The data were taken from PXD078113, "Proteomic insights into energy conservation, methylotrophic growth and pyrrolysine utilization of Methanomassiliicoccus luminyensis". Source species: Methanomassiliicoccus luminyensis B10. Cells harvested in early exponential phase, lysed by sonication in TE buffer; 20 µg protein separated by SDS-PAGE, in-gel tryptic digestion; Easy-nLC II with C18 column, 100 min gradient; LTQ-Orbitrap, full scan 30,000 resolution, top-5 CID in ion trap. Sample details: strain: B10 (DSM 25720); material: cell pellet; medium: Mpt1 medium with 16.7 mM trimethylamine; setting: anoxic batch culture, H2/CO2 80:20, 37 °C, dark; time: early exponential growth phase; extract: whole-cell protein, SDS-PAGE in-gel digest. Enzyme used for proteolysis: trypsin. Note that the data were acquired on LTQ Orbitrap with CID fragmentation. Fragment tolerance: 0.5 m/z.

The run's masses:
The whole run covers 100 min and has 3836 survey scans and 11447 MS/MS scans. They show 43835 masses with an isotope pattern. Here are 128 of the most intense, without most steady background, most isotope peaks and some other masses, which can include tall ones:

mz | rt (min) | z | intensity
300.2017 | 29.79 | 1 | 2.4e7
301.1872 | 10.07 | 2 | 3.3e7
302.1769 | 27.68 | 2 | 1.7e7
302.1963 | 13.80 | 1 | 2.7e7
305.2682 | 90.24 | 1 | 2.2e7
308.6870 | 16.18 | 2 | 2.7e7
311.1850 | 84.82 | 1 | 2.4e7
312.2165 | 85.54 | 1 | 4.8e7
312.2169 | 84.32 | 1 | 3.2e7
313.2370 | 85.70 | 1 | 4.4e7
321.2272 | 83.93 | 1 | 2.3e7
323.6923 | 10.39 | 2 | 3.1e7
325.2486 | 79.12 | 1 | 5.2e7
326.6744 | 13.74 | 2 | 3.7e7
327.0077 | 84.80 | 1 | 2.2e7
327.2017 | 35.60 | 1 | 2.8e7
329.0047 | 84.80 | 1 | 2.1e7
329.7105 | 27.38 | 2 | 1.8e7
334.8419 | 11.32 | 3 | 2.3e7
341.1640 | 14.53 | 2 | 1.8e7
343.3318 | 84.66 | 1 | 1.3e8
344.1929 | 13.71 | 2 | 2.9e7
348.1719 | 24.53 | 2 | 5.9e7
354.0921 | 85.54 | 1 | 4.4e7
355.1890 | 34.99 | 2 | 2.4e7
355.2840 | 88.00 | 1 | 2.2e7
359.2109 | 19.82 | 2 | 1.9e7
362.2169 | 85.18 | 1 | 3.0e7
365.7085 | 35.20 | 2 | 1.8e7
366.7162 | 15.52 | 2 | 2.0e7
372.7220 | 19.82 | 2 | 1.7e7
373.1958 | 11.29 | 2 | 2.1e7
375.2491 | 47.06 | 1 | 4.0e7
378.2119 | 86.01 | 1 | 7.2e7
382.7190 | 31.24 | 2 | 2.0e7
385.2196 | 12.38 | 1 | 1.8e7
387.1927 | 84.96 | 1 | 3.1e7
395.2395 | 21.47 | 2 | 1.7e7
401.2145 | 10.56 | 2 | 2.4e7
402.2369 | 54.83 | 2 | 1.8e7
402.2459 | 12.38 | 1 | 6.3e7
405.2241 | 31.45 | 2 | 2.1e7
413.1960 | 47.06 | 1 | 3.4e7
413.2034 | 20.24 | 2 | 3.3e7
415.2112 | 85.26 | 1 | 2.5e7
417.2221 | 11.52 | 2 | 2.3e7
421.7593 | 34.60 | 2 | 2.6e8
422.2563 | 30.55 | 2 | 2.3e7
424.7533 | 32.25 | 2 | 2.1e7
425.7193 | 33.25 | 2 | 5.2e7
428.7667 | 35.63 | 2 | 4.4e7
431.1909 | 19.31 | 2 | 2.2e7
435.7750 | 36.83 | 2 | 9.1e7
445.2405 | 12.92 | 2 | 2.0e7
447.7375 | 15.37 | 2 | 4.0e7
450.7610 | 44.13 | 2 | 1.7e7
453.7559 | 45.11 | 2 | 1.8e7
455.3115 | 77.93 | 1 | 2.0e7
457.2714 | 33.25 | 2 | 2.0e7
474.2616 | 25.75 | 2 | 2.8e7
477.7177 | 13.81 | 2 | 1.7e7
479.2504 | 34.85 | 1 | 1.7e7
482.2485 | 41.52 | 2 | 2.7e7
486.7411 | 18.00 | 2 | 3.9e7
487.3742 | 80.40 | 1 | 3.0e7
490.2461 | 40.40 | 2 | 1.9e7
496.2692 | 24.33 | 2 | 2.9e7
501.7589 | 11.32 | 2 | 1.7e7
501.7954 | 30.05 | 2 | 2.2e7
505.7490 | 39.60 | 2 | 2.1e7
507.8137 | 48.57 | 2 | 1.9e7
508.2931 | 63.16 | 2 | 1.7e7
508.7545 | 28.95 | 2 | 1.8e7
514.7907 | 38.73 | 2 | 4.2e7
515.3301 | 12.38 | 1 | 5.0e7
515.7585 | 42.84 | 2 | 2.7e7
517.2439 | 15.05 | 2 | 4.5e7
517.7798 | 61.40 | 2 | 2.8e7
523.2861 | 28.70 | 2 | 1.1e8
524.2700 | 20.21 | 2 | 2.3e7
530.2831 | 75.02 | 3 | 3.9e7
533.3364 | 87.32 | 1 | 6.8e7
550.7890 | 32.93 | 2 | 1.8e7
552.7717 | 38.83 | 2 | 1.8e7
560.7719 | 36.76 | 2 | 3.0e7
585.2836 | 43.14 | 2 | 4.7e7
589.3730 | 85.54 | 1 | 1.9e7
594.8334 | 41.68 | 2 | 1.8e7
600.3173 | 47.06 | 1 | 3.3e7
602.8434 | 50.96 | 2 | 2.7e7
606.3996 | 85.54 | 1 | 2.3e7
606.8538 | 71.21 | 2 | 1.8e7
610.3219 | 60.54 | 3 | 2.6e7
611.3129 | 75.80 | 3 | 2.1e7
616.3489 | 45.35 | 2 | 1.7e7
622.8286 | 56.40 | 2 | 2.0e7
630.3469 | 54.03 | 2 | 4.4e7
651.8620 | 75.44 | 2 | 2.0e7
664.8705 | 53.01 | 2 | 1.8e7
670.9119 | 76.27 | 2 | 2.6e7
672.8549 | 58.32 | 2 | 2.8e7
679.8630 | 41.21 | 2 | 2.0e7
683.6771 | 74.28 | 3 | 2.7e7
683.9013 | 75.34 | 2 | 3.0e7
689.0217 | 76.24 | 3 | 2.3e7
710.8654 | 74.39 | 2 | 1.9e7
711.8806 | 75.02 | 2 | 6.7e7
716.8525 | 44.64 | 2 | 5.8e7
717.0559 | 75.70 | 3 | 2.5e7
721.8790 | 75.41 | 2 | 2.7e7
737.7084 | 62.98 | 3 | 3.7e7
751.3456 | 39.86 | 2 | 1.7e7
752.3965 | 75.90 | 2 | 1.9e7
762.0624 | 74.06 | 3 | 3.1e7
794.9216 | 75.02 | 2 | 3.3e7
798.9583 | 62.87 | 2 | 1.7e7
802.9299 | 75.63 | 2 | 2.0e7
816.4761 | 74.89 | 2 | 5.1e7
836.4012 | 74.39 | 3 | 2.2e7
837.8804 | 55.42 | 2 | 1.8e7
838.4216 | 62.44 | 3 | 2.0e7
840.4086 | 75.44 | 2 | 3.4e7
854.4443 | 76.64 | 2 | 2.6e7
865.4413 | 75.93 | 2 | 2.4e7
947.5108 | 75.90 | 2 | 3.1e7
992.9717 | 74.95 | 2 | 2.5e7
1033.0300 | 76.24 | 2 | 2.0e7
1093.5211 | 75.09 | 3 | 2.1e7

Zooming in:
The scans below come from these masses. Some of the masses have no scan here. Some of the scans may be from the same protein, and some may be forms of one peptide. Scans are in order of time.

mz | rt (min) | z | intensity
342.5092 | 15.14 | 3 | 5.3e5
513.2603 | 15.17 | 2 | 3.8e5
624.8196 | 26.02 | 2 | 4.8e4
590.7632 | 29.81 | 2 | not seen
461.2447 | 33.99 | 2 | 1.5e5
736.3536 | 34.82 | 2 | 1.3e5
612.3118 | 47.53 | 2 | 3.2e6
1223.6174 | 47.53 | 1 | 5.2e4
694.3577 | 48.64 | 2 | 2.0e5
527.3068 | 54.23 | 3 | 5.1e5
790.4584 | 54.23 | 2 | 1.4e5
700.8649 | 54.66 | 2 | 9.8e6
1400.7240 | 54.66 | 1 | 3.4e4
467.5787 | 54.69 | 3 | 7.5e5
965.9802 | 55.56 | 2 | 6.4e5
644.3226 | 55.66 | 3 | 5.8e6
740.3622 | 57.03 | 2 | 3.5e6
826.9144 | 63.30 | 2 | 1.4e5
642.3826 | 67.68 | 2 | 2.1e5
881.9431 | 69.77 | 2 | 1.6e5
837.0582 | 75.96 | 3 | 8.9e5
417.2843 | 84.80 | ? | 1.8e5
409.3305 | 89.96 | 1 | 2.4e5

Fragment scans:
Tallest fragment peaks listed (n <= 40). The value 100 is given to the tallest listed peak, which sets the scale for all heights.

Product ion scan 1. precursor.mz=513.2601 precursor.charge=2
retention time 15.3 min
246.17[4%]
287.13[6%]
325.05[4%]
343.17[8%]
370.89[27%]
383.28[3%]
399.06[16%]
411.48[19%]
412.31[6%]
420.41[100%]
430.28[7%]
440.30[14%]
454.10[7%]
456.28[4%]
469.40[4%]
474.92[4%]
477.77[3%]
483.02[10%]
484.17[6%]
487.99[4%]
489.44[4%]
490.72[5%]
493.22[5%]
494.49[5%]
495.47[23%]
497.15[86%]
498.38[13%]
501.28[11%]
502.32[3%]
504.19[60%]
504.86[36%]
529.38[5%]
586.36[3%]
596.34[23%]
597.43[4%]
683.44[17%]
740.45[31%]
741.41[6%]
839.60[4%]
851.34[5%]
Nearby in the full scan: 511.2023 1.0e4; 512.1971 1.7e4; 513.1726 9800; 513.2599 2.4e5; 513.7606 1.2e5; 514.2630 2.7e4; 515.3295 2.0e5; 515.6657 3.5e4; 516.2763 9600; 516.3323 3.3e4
Annotation: [(246.17, "y2 +AR"), (383.28, "y3 +H"), (440.30, "y4 +G"), (497.15, "y5 +G"), (596.34, "y6 +V"), (683.44, "y7 +S"), (740.45, "y8 +G"), (370.89, "y8^2"), (839.60, "y9 +V"), (420.41, "y9^2"), (477.77, "y10^2 +D"), (343.17, "b4"), (430.28, "b5 +S"), (529.38, "b6 +V"), (586.36, "b7 +G"), (851.34, "b10 +GHA"), (411.48, "y9-H2O^2"), (501.28, "a6"), (504.19, "precursor-H2O^2"), (597.43, "y6 13C"), (741.41, "y8 13C")]
Assignment: ADVGSVGGHAR - confident
Protein: Fructose-1,6-bisphosphate aldolase/phosphatase (fbp, R9TA35, Methanomassiliicoccus intestinalis)

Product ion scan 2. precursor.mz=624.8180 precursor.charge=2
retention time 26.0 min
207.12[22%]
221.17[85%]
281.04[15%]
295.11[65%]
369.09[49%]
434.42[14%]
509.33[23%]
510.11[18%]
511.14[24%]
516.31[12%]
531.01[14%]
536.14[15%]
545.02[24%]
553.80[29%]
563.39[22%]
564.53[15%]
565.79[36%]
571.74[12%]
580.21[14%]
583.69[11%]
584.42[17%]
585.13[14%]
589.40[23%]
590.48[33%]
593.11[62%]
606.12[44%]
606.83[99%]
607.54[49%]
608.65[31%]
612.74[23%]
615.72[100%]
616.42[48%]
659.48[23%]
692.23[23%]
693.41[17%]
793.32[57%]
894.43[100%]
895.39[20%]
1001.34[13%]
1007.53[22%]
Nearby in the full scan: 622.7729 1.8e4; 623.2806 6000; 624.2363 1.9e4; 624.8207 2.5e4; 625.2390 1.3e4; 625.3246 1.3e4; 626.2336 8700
Annotation: [(434.42, "y4"), (563.39, "y5 +E"), (692.23, "y6 +E"), (793.32, "y7 +T"), (894.43, "y8 +T"), (1007.53, "y9 +I"), (553.80, "y10^2 +V"), (589.40, "y11^2 +A"), (1001.34, "b10"), (615.72, "precursor-H2O^2"), (895.39, "y8 13C")]
Assignment: AAVITTEEGETK - confident
Protein: Large ribosomal subunit protein uL14 (rpl14, R9T5J1, Methanomassiliicoccus intestinalis)

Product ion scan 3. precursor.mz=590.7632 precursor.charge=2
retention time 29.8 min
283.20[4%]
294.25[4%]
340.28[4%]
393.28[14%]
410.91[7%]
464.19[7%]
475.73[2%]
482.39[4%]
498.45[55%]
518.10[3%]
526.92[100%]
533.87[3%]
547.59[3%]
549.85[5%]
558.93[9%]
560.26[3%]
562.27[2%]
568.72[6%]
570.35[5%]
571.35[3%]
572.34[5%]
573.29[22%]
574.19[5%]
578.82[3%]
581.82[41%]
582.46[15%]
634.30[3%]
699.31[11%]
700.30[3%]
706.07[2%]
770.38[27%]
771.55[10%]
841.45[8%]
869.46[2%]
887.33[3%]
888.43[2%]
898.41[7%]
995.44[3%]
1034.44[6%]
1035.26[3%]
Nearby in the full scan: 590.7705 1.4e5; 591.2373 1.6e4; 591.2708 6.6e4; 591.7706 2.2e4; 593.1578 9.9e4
Annotation: [(294.25, "y2 +FK"), (570.35, "y4 +M[Oxidation]E"), (699.31, "y5 +E"), (770.38, "y6 +A"), (841.45, "y7 +A"), (898.41, "y8 +G"), (995.44, "y9 +P"), (498.45, "y9^2"), (526.92, "y10^2 +G"), (562.27, "y11^2 +A"), (283.20, "b4"), (340.28, "b5 +G"), (482.39, "b7 +AA"), (887.33, "b10 +EM[Oxidation]E"), (1034.44, "b11 +F"), (393.28, "b6-H2O"), (464.19, "b7-H2O"), (869.46, "b10-H2O"), (581.82, "precursor-H2O^2"), (700.30, "y5 13C"), (771.55, "y6 13C"), (1035.26, "b11 13C")]
Assignment: GAGPGAAEM[Oxidation]EFK - probable
Protein: Fructose-1,6-bisphosphate aldolase/phosphatase (fbp, R9TA35, Methanomassiliicoccus intestinalis)

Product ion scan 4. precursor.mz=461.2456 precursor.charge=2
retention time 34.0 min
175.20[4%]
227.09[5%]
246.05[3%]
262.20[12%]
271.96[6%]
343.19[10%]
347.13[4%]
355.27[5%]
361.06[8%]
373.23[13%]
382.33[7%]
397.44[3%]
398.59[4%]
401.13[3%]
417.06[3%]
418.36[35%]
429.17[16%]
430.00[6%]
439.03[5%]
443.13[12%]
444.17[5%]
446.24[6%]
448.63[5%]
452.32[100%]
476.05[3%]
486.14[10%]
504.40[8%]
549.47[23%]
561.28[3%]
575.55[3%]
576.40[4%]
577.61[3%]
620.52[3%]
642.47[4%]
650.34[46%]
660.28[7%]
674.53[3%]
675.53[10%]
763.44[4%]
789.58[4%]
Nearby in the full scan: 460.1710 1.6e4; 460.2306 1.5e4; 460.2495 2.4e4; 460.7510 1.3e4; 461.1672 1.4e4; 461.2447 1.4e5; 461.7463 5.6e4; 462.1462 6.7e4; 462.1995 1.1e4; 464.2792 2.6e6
Annotation: [(175.20, "y1 +R"), (262.20, "y2 +S"), (361.06, "y3 +V"), (418.36, "y4 +G"), (549.47, "y5 +M"), (650.34, "y6 +T"), (763.44, "y7 +L"), (382.33, "y7^2"), (373.23, "b4"), (504.40, "b5 +M"), (561.28, "b6 +G"), (660.28, "b7 +V"), (343.19, "y3-H2O"), (355.27, "b4-H2O"), (486.14, "b5-H2O"), (642.47, "b7-H2O"), (452.32, "precursor-H2O^2")]
Assignment: TGLTMGVSR - confident
Protein: Small ribosomal subunit protein uS13 (rps13p, R9T5A1, Methanomassiliicoccus intestinalis)

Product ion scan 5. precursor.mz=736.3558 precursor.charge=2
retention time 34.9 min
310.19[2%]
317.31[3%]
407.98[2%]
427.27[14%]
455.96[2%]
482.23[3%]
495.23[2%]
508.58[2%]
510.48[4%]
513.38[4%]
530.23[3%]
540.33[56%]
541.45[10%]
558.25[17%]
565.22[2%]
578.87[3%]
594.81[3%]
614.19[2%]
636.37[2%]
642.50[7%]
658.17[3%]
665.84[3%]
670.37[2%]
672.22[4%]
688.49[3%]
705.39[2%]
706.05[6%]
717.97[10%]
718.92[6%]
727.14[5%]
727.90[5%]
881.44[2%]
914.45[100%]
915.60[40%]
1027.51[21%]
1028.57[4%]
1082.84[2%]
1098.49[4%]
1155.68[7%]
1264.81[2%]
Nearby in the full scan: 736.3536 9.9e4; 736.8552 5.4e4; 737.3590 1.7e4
Annotation: [(688.49, "y7"), (914.45, "y9 +PE"), (1027.51, "y10 +L"), (1098.49, "y11 +A"), (642.50, "y14^2 +GAG"), (558.25, "b7"), (670.37, "y7-H2O"), (427.27, "b6-H2O"), (540.33, "b7-H2O"), (881.44, "b10-NH3"), (530.23, "a7"), (541.45, "b7-H2O 13C"), (915.60, "y9 13C"), (1028.57, "y10 13C")]
Assignment: GMGAGALPENGEAAAR - confident
Protein: Cell division protein FtsZ (ftsZ, R9T949, Methanomassiliicoccus intestinalis)

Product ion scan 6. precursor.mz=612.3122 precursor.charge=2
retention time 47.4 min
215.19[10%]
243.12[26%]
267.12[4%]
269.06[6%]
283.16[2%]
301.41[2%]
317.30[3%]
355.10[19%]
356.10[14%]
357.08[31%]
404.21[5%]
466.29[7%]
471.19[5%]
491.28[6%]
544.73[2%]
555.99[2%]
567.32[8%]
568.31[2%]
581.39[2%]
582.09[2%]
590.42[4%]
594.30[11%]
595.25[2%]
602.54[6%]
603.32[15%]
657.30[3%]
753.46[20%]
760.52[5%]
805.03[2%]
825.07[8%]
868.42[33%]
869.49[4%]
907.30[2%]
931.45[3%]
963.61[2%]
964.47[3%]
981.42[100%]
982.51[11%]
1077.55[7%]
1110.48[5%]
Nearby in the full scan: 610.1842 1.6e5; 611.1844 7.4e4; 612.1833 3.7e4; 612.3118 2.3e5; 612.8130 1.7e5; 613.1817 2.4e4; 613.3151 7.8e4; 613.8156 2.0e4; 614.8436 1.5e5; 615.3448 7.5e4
Annotation: [(317.30, "y3 +GIK"), (404.21, "y4 +S"), (567.32, "y5 +Y"), (753.46, "y7 +GE"), (868.42, "y8 +D"), (981.42, "y9 +I"), (491.28, "y9^2"), (1110.48, "y10 +E"), (555.99, "y10^2"), (243.12, "b2 +IE"), (471.19, "b4 +ID"), (657.30, "b6 +GE"), (907.30, "b8 +YS"), (1077.55, "b10 +GI"), (215.19, "a2"), (603.32, "precursor-H2O^2"), (568.31, "y5 13C"), (869.49, "y8 13C"), (982.51, "y9 13C")]
Assignment: IEIDGEYSGIK - confident
Protein: 6-pyruvoyl-tetrahydropterin synthase (MMINT_13290, R9T7I9, Methanomassiliicoccus intestinalis)

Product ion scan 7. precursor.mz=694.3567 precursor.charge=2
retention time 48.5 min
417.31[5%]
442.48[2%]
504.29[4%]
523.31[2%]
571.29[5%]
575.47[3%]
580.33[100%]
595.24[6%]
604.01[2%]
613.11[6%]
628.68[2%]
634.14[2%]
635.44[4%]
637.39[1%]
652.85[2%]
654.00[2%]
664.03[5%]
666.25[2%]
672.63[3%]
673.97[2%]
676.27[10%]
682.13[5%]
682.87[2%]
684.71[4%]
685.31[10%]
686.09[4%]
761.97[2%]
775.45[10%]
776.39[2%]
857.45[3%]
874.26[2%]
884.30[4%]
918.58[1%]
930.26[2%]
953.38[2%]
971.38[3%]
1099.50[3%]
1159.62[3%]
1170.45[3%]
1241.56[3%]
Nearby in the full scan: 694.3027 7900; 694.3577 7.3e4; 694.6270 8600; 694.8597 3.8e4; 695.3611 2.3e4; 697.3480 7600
Annotation: [(417.31, "y5"), (504.29, "y6 +S"), (575.47, "y7 +A"), (775.45, "y9 +AE"), (874.26, "y10 +V"), (1159.62, "y13 +PTS"), (580.33, "y13^2"), (613.11, "b6"), (884.30, "b9 +AEA"), (971.38, "b10 +S"), (1099.50, "b12 +GA"), (1170.45, "b13 +A"), (1241.56, "b14 +A"), (857.45, "y10-NH3"), (595.24, "b6-H2O"), (666.25, "b7-H2O"), (685.31, "precursor-H2O^2"), (776.39, "y9 13C")]
Assignment: DIPTSVAEASGAAAK - confident
Protein: CoB--CoM heterodisulfide reductase iron-sulfur subunit A (MMINT_04810, R9T911, Methanomassiliicoccus intestinalis)

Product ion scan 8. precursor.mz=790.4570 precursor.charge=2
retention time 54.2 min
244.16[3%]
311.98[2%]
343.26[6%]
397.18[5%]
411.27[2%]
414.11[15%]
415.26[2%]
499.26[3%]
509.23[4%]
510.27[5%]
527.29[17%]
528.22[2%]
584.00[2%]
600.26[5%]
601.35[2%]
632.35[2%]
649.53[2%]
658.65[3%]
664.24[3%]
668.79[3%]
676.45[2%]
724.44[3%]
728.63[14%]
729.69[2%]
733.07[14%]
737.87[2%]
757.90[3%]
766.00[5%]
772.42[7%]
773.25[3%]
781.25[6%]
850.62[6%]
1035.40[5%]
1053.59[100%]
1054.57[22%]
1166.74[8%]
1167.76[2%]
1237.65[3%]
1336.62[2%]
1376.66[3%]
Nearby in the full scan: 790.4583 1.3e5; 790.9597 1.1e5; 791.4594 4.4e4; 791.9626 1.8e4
Annotation: [(600.26, "y6"), (728.63, "y7 +K"), (1053.59, "y10 +PLD"), (1166.74, "y11 +I"), (584.00, "y11^2"), (1237.65, "y12 +A"), (1336.62, "y13 +V"), (733.07, "y14^2 +Q"), (244.16, "b2 +DQ"), (343.26, "b3 +V"), (414.11, "b4 +A"), (527.29, "b5 +I"), (1376.66, "b13"), (397.18, "b4-NH3"), (509.23, "b5-H2O"), (510.27, "b5-NH3"), (499.26, "a5"), (415.26, "b4 13C"), (528.22, "b5 13C"), (601.35, "y6 13C"), (729.69, "y7 13C"), (1054.57, "y10 13C"), (1167.76, "y11 13C")]
Assignment: DQVAIPLDKPISVGK - confident
Protein: Methyl-coenzyme M reductase subunit gamma (MMINT_15650, R9T7E3, Methanomassiliicoccus intestinalis)

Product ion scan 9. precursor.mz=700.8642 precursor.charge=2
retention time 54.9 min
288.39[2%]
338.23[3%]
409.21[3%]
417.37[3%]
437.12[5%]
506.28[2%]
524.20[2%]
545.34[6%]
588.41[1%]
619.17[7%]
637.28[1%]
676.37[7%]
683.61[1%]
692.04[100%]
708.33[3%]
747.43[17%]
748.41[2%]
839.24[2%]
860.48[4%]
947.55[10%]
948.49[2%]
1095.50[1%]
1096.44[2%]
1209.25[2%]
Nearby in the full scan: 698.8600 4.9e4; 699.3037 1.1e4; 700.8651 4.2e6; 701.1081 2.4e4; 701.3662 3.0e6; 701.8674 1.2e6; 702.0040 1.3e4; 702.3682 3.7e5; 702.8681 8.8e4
Annotation: [(288.39, "y2 +LR"), (417.37, "y3 +E"), (545.34, "y4 +Q"), (676.37, "y5 +M"), (747.43, "y6 +A"), (860.48, "y7 +I"), (947.55, "y8 +S"), (338.23, "b3-NH3"), (437.12, "b4-NH3"), (524.20, "b5-NH3"), (708.33, "b7-NH3"), (1095.50, "b10-H2O"), (692.04, "precursor-H2O^2"), (748.41, "y6 13C"), (948.49, "y8 13C")]
Assignment: QPEVSIAMQELR - confident
Protein: Transcriptional regulator, TrmB (MMINT_05580, R9T5S4, Methanomassiliicoccus intestinalis)

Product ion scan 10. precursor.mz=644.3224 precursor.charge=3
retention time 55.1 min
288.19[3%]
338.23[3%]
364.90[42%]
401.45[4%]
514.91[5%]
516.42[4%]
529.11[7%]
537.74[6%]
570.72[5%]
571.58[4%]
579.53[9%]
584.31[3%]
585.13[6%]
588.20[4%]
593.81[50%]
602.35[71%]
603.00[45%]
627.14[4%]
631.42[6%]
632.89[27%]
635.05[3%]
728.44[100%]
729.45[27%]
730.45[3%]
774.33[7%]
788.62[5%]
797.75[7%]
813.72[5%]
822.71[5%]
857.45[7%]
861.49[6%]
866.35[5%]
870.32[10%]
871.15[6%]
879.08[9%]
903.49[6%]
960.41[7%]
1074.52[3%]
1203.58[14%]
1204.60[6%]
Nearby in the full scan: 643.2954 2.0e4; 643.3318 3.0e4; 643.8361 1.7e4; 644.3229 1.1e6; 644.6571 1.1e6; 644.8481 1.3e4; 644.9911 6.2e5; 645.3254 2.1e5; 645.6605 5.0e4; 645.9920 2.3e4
Annotation: [(288.19, "y2 +IR"), (401.45, "y3 +L"), (516.42, "y4 +D"), (631.42, "y5 +D"), (728.44, "y6 +P"), (364.90, "y6^2"), (857.45, "y7 +E"), (514.91, "y9^2 +GN"), (579.53, "y10^2 +E"), (338.23, "b3 +SIH"), (774.33, "b7"), (903.49, "b8 +E"), (960.41, "b9 +G"), (1074.52, "b10 +N"), (537.74, "b10^2"), (1203.58, "b11 +E"), (602.35, "b11^2"), (879.08, "b16^2"), (870.32, "b16-H2O^2 or b16-NH3^2"), (729.45, "y6 13C"), (1204.60, "b11 13C")]
Assignment: SIHPPLEEGNEPDDLIR - confident
Protein: Methyl-coenzyme M reductase subunit gamma (MMINT_15650, R9T7E3, Methanomassiliicoccus intestinalis)

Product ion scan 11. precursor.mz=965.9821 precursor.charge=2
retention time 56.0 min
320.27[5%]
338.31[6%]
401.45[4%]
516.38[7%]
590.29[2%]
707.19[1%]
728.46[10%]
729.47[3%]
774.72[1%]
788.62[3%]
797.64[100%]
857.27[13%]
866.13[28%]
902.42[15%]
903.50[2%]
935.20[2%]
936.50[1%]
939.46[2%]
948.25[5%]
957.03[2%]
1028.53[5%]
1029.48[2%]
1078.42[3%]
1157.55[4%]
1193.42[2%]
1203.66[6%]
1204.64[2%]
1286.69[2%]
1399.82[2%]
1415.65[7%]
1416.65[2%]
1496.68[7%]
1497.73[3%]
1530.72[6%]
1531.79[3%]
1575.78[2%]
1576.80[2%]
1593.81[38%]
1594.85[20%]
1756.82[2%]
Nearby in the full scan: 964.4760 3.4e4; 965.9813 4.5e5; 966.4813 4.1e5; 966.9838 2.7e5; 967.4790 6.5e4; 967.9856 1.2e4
The same neutral mass as scan 10, in a different charge state. Recurring here: scan 10's b3, b8, b11, y3, y4 and y6.
Annotation: [(401.45, "y3 +LIR"), (516.38, "y4 +D"), (728.46, "y6 +PD"), (1028.53, "y9 +GNE"), (1157.55, "y10 +E"), (1286.69, "y11 +E"), (1399.82, "y12 +L"), (1496.68, "y13 +P"), (1593.81, "y14 +P"), (797.64, "y14^2"), (866.13, "y15^2 +H"), (338.31, "b3 +SIH"), (903.50, "b8"), (1203.66, "b11 +GNE"), (1415.65, "b13 +PD"), (1530.72, "b14 +D"), (1756.82, "b16 +LI"), (1575.78, "y14-H2O"), (1576.80, "y14-NH3"), (788.62, "y14-H2O^2"), (320.27, "b3-H2O"), (857.27, "y15-H2O^2 or y7"), (729.47, "y6 13C"), (1029.48, "y9 13C"), (1204.64, "b11 13C"), (1416.65, "b13 13C"), (1497.73, "y13 13C"), (1531.79, "b14 13C"), (1594.85, "y14 13C")]
Assignment: SIHPPLEEGNEPDDLIR - confident
Protein: Methyl-coenzyme M reductase subunit gamma (MMINT_15650, R9T7E3, Methanomassiliicoccus intestinalis)

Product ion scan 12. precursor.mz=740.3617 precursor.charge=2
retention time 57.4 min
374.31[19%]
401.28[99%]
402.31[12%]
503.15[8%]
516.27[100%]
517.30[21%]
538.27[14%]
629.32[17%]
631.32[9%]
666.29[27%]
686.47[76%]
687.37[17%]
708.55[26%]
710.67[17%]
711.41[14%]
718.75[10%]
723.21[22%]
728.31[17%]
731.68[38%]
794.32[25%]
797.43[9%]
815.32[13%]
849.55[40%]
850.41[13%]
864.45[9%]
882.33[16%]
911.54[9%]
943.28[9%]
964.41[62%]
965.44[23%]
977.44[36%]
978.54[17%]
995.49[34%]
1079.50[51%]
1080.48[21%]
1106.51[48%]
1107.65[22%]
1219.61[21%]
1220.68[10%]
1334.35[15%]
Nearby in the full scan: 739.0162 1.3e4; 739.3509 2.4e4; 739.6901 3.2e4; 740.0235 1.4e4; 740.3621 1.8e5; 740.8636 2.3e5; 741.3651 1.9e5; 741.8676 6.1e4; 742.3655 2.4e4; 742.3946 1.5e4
Annotation: [(401.28, "y3 +PER"), (516.27, "y4 +D"), (629.32, "y5 +L"), (686.47, "y6 +G"), (849.55, "y7 +Y"), (977.44, "y8 +Q"), (1106.51, "y9 +E"), (1219.61, "y10 +L"), (374.31, "b3 +M[Oxidation]LL"), (503.15, "b4 +E"), (631.32, "b5 +Q"), (794.32, "b6 +Y"), (964.41, "b8 +GL"), (1079.50, "b9 +D"), (731.68, "precursor-H2O^2"), (402.31, "y3 13C"), (517.30, "y4 13C"), (687.37, "y6 13C"), (850.41, "y7 13C"), (965.44, "b8 13C"), (978.54, "y8 13C"), (1080.48, "b9 13C"), (1107.65, "y9 13C"), (1220.68, "y10 13C")]
Assignment: M[Oxidation]LLEQYGLDPER - confident
Protein: Methyl-viologen-reducing hydrogenase delta subunit (MMINT_04820, U5Q570, Methanomassiliicoccus intestinalis)

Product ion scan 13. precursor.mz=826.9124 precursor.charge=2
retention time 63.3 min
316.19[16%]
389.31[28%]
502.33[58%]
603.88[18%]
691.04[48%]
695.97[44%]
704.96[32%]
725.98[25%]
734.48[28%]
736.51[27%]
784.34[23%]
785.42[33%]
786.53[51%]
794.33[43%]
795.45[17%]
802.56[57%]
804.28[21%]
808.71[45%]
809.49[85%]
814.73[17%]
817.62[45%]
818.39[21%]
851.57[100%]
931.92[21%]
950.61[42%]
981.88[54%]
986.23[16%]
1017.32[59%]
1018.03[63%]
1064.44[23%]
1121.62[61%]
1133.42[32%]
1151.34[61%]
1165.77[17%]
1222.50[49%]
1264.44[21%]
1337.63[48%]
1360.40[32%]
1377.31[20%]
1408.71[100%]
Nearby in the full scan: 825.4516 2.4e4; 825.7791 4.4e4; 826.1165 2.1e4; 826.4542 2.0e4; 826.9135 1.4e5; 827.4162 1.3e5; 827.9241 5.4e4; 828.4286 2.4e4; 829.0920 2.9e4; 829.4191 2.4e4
Annotation: [(389.31, "y3 +IEK"), (502.33, "y4 +L"), (736.51, "y6 +AY"), (851.57, "y7 +D"), (950.61, "y8 +V"), (1064.44, "y9 +N"), (1121.62, "y10 +G"), (1222.50, "y11 +T"), (1337.63, "y12 +D"), (1408.71, "y13 +A"), (704.96, "y13^2"), (316.19, "b3 +MLA"), (802.56, "b8"), (1151.34, "b11 +DAY"), (1264.44, "b12 +L"), (784.34, "b8-H2O"), (1133.42, "b11-H2O"), (817.62, "precursor-H2O^2")]
Assignment: MLADTGNVDAYLIEK - confident
Protein: Elongation factor 1-alpha (tuf, R9TAT2, Methanomassiliicoccus intestinalis)

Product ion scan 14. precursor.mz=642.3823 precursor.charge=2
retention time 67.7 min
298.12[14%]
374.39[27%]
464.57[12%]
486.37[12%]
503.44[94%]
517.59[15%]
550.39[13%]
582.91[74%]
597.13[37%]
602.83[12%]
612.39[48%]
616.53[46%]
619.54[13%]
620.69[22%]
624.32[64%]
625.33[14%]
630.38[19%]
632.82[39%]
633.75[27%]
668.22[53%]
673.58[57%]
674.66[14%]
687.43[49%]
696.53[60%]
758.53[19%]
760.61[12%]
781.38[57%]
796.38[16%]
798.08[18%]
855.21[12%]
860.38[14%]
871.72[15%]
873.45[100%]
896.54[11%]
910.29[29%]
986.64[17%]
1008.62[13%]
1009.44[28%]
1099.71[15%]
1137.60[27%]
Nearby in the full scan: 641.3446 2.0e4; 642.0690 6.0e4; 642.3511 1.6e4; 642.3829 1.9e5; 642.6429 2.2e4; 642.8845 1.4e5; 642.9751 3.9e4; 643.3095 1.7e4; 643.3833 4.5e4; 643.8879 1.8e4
Annotation: [(374.39, "y3 +VQK"), (503.44, "y4 +E"), (616.53, "y5 +I"), (687.43, "y6 +A"), (758.53, "y7 +A"), (873.45, "y8 +D"), (986.64, "y9 +L"), (1099.71, "y10 +L"), (550.39, "y10^2"), (298.12, "b3 +IAL"), (597.13, "b6 +LDA"), (668.22, "b7 +A"), (781.38, "b8 +I"), (910.29, "b9 +E"), (1009.44, "b10 +V"), (1137.60, "b11 +Q")]
Assignment: IALLDAAIEVQK - confident
Protein: Thermosome subunit (MMINT_18090, R9TCA0, Methanomassiliicoccus intestinalis)

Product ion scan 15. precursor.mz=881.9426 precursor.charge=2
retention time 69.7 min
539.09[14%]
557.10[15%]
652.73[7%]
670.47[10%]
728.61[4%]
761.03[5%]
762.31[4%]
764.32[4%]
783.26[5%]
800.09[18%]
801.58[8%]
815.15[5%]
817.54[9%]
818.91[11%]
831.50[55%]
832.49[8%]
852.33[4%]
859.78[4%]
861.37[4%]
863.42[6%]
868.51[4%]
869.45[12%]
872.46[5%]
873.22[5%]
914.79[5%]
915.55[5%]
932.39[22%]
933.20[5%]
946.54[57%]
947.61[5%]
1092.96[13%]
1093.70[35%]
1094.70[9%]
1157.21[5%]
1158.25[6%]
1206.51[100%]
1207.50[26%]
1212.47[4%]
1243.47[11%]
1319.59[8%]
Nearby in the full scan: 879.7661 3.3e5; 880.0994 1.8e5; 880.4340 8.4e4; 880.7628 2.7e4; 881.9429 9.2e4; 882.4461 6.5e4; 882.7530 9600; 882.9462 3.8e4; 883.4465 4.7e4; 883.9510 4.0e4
Annotation: [(831.50, "y7"), (946.54, "y8 +D"), (1093.70, "y9 +F"), (1206.51, "y10 +L"), (1319.59, "y11 +I"), (761.03, "y13^2 +NS"), (557.10, "b5"), (670.47, "b6 +L"), (817.54, "b7 +F"), (932.39, "b8 +D"), (1243.47, "b11 +PTL"), (915.55, "b8-NH3"), (832.49, "y7 13C"), (933.20, "b8 13C"), (947.61, "y8 13C"), (1094.70, "y9 13C"), (1207.50, "y10 13C")]
Assignment: IENSILFDPTLDEEK - confident
Protein: Exosome complex component Rrp42 (rrp42, R9T4J8, Methanomassiliicoccus intestinalis)

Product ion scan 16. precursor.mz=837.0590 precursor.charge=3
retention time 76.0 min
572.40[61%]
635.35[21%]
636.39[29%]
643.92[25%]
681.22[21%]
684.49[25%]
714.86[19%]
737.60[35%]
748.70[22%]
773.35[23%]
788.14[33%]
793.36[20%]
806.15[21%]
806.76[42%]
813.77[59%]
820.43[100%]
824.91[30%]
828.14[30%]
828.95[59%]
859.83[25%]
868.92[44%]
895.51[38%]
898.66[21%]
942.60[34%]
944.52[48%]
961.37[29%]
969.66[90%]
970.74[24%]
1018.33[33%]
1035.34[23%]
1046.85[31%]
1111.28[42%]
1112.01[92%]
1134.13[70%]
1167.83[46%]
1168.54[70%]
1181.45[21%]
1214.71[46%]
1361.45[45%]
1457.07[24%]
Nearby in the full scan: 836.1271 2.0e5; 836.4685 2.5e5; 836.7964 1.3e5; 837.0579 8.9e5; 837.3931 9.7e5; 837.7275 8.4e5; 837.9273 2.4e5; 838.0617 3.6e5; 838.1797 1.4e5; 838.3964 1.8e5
Annotation: [(1035.34, "y8"), (813.77, "y13^2"), (969.66, "y16^2 +PSQ"), (1134.13, "y19^2 +ITD"), (1214.71, "b11"), (681.22, "b12^2 +F"), (859.83, "b15^2 +LDE"), (773.35, "y6-H2O"), (572.40, "b5 or b10^2")]
Assignment: IEITDPSQMQAFLDEEENMLR - probable
Protein: Thermosome subunit (MMINT_18090, R9TCA0, Methanomassiliicoccus intestinalis)

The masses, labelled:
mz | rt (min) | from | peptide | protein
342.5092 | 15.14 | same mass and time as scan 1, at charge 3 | ADVGSVGGHAR | fbp
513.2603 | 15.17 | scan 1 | ADVGSVGGHAR | fbp
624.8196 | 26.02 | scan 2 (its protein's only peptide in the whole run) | AAVITTEEGETK | rpl14 (rests on one peptide)
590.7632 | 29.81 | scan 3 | GAGPGAAEM[Oxidation]EFK | fbp
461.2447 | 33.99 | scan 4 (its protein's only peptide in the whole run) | TGLTMGVSR | rps13p (rests on one peptide)
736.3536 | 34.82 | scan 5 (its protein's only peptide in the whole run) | GMGAGALPENGEAAAR | ftsZ (rests on one peptide)
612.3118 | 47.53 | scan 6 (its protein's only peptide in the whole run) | IEIDGEYSGIK | 6-pyruvoyl-tetrahydropterin synthase (R9T7I9) (rests on one peptide)
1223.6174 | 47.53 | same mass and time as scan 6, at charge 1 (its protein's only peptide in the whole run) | IEIDGEYSGIK | 6-pyruvoyl-tetrahydropterin synthase (R9T7I9) (rests on one peptide)
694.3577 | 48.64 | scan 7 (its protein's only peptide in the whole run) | DIPTSVAEASGAAAK | CoB--CoM heterodisulfide reductase iron-sulfur subunit A (R9T911) (rests on one peptide)
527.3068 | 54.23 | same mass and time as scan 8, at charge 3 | DQVAIPLDKPISVGK | Methyl-coenzyme M reductase subunit gamma (R9T7E3)
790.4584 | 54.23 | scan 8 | DQVAIPLDKPISVGK | Methyl-coenzyme M reductase subunit gamma (R9T7E3)
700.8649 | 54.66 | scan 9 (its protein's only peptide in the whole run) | QPEVSIAMQELR | Transcriptional regulator, TrmB (R9T5S4) (rests on one peptide)
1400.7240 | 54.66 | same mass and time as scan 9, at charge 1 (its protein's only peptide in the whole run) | QPEVSIAMQELR | Transcriptional regulator, TrmB (R9T5S4) (rests on one peptide)
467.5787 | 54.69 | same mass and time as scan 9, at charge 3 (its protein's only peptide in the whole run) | QPEVSIAMQELR | Transcriptional regulator, TrmB (R9T5S4) (rests on one peptide)
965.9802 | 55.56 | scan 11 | SIHPPLEEGNEPDDLIR | Methyl-coenzyme M reductase subunit gamma (R9T7E3)
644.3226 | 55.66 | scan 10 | SIHPPLEEGNEPDDLIR | Methyl-coenzyme M reductase subunit gamma (R9T7E3)
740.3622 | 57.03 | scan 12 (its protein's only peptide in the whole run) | M[Oxidation]LLEQYGLDPER | Methyl-viologen-reducing hydrogenase delta subunit (U5Q570) (rests on one peptide)
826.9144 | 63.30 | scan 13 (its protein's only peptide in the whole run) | MLADTGNVDAYLIEK | tuf (rests on one peptide)
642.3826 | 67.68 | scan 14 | IALLDAAIEVQK | Thermosome subunit (R9TCA0)
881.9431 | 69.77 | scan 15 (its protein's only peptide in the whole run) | IENSILFDPTLDEEK | rrp42 (rests on one peptide)
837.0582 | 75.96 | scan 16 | IEITDPSQMQAFLDEEENMLR | Thermosome subunit (R9TCA0)
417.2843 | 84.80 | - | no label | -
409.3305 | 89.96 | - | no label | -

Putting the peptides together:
- Scans 1 and 3: 2 peptides of Fructose-1,6-bisphosphate aldolase/phosphatase (fbp, R9TA35, Methanomassiliicoccus intestinalis). These scans cover residues 12-22 and 109-120 of its 380 residues.
- Scans 8, 10 and 11: 2 peptides of Methyl-coenzyme M reductase subunit gamma (MMINT_15650, R9T7E3, Methanomassiliicoccus intestinalis). These scans cover residues 54-70 and 192-206 of its 257 residues.
- Scans 14 and 16: 2 peptides of Thermosome subunit (MMINT_18090, R9TCA0, Methanomassiliicoccus intestinalis). These scans cover residues 238-249 and 256-276 of its 545 residues.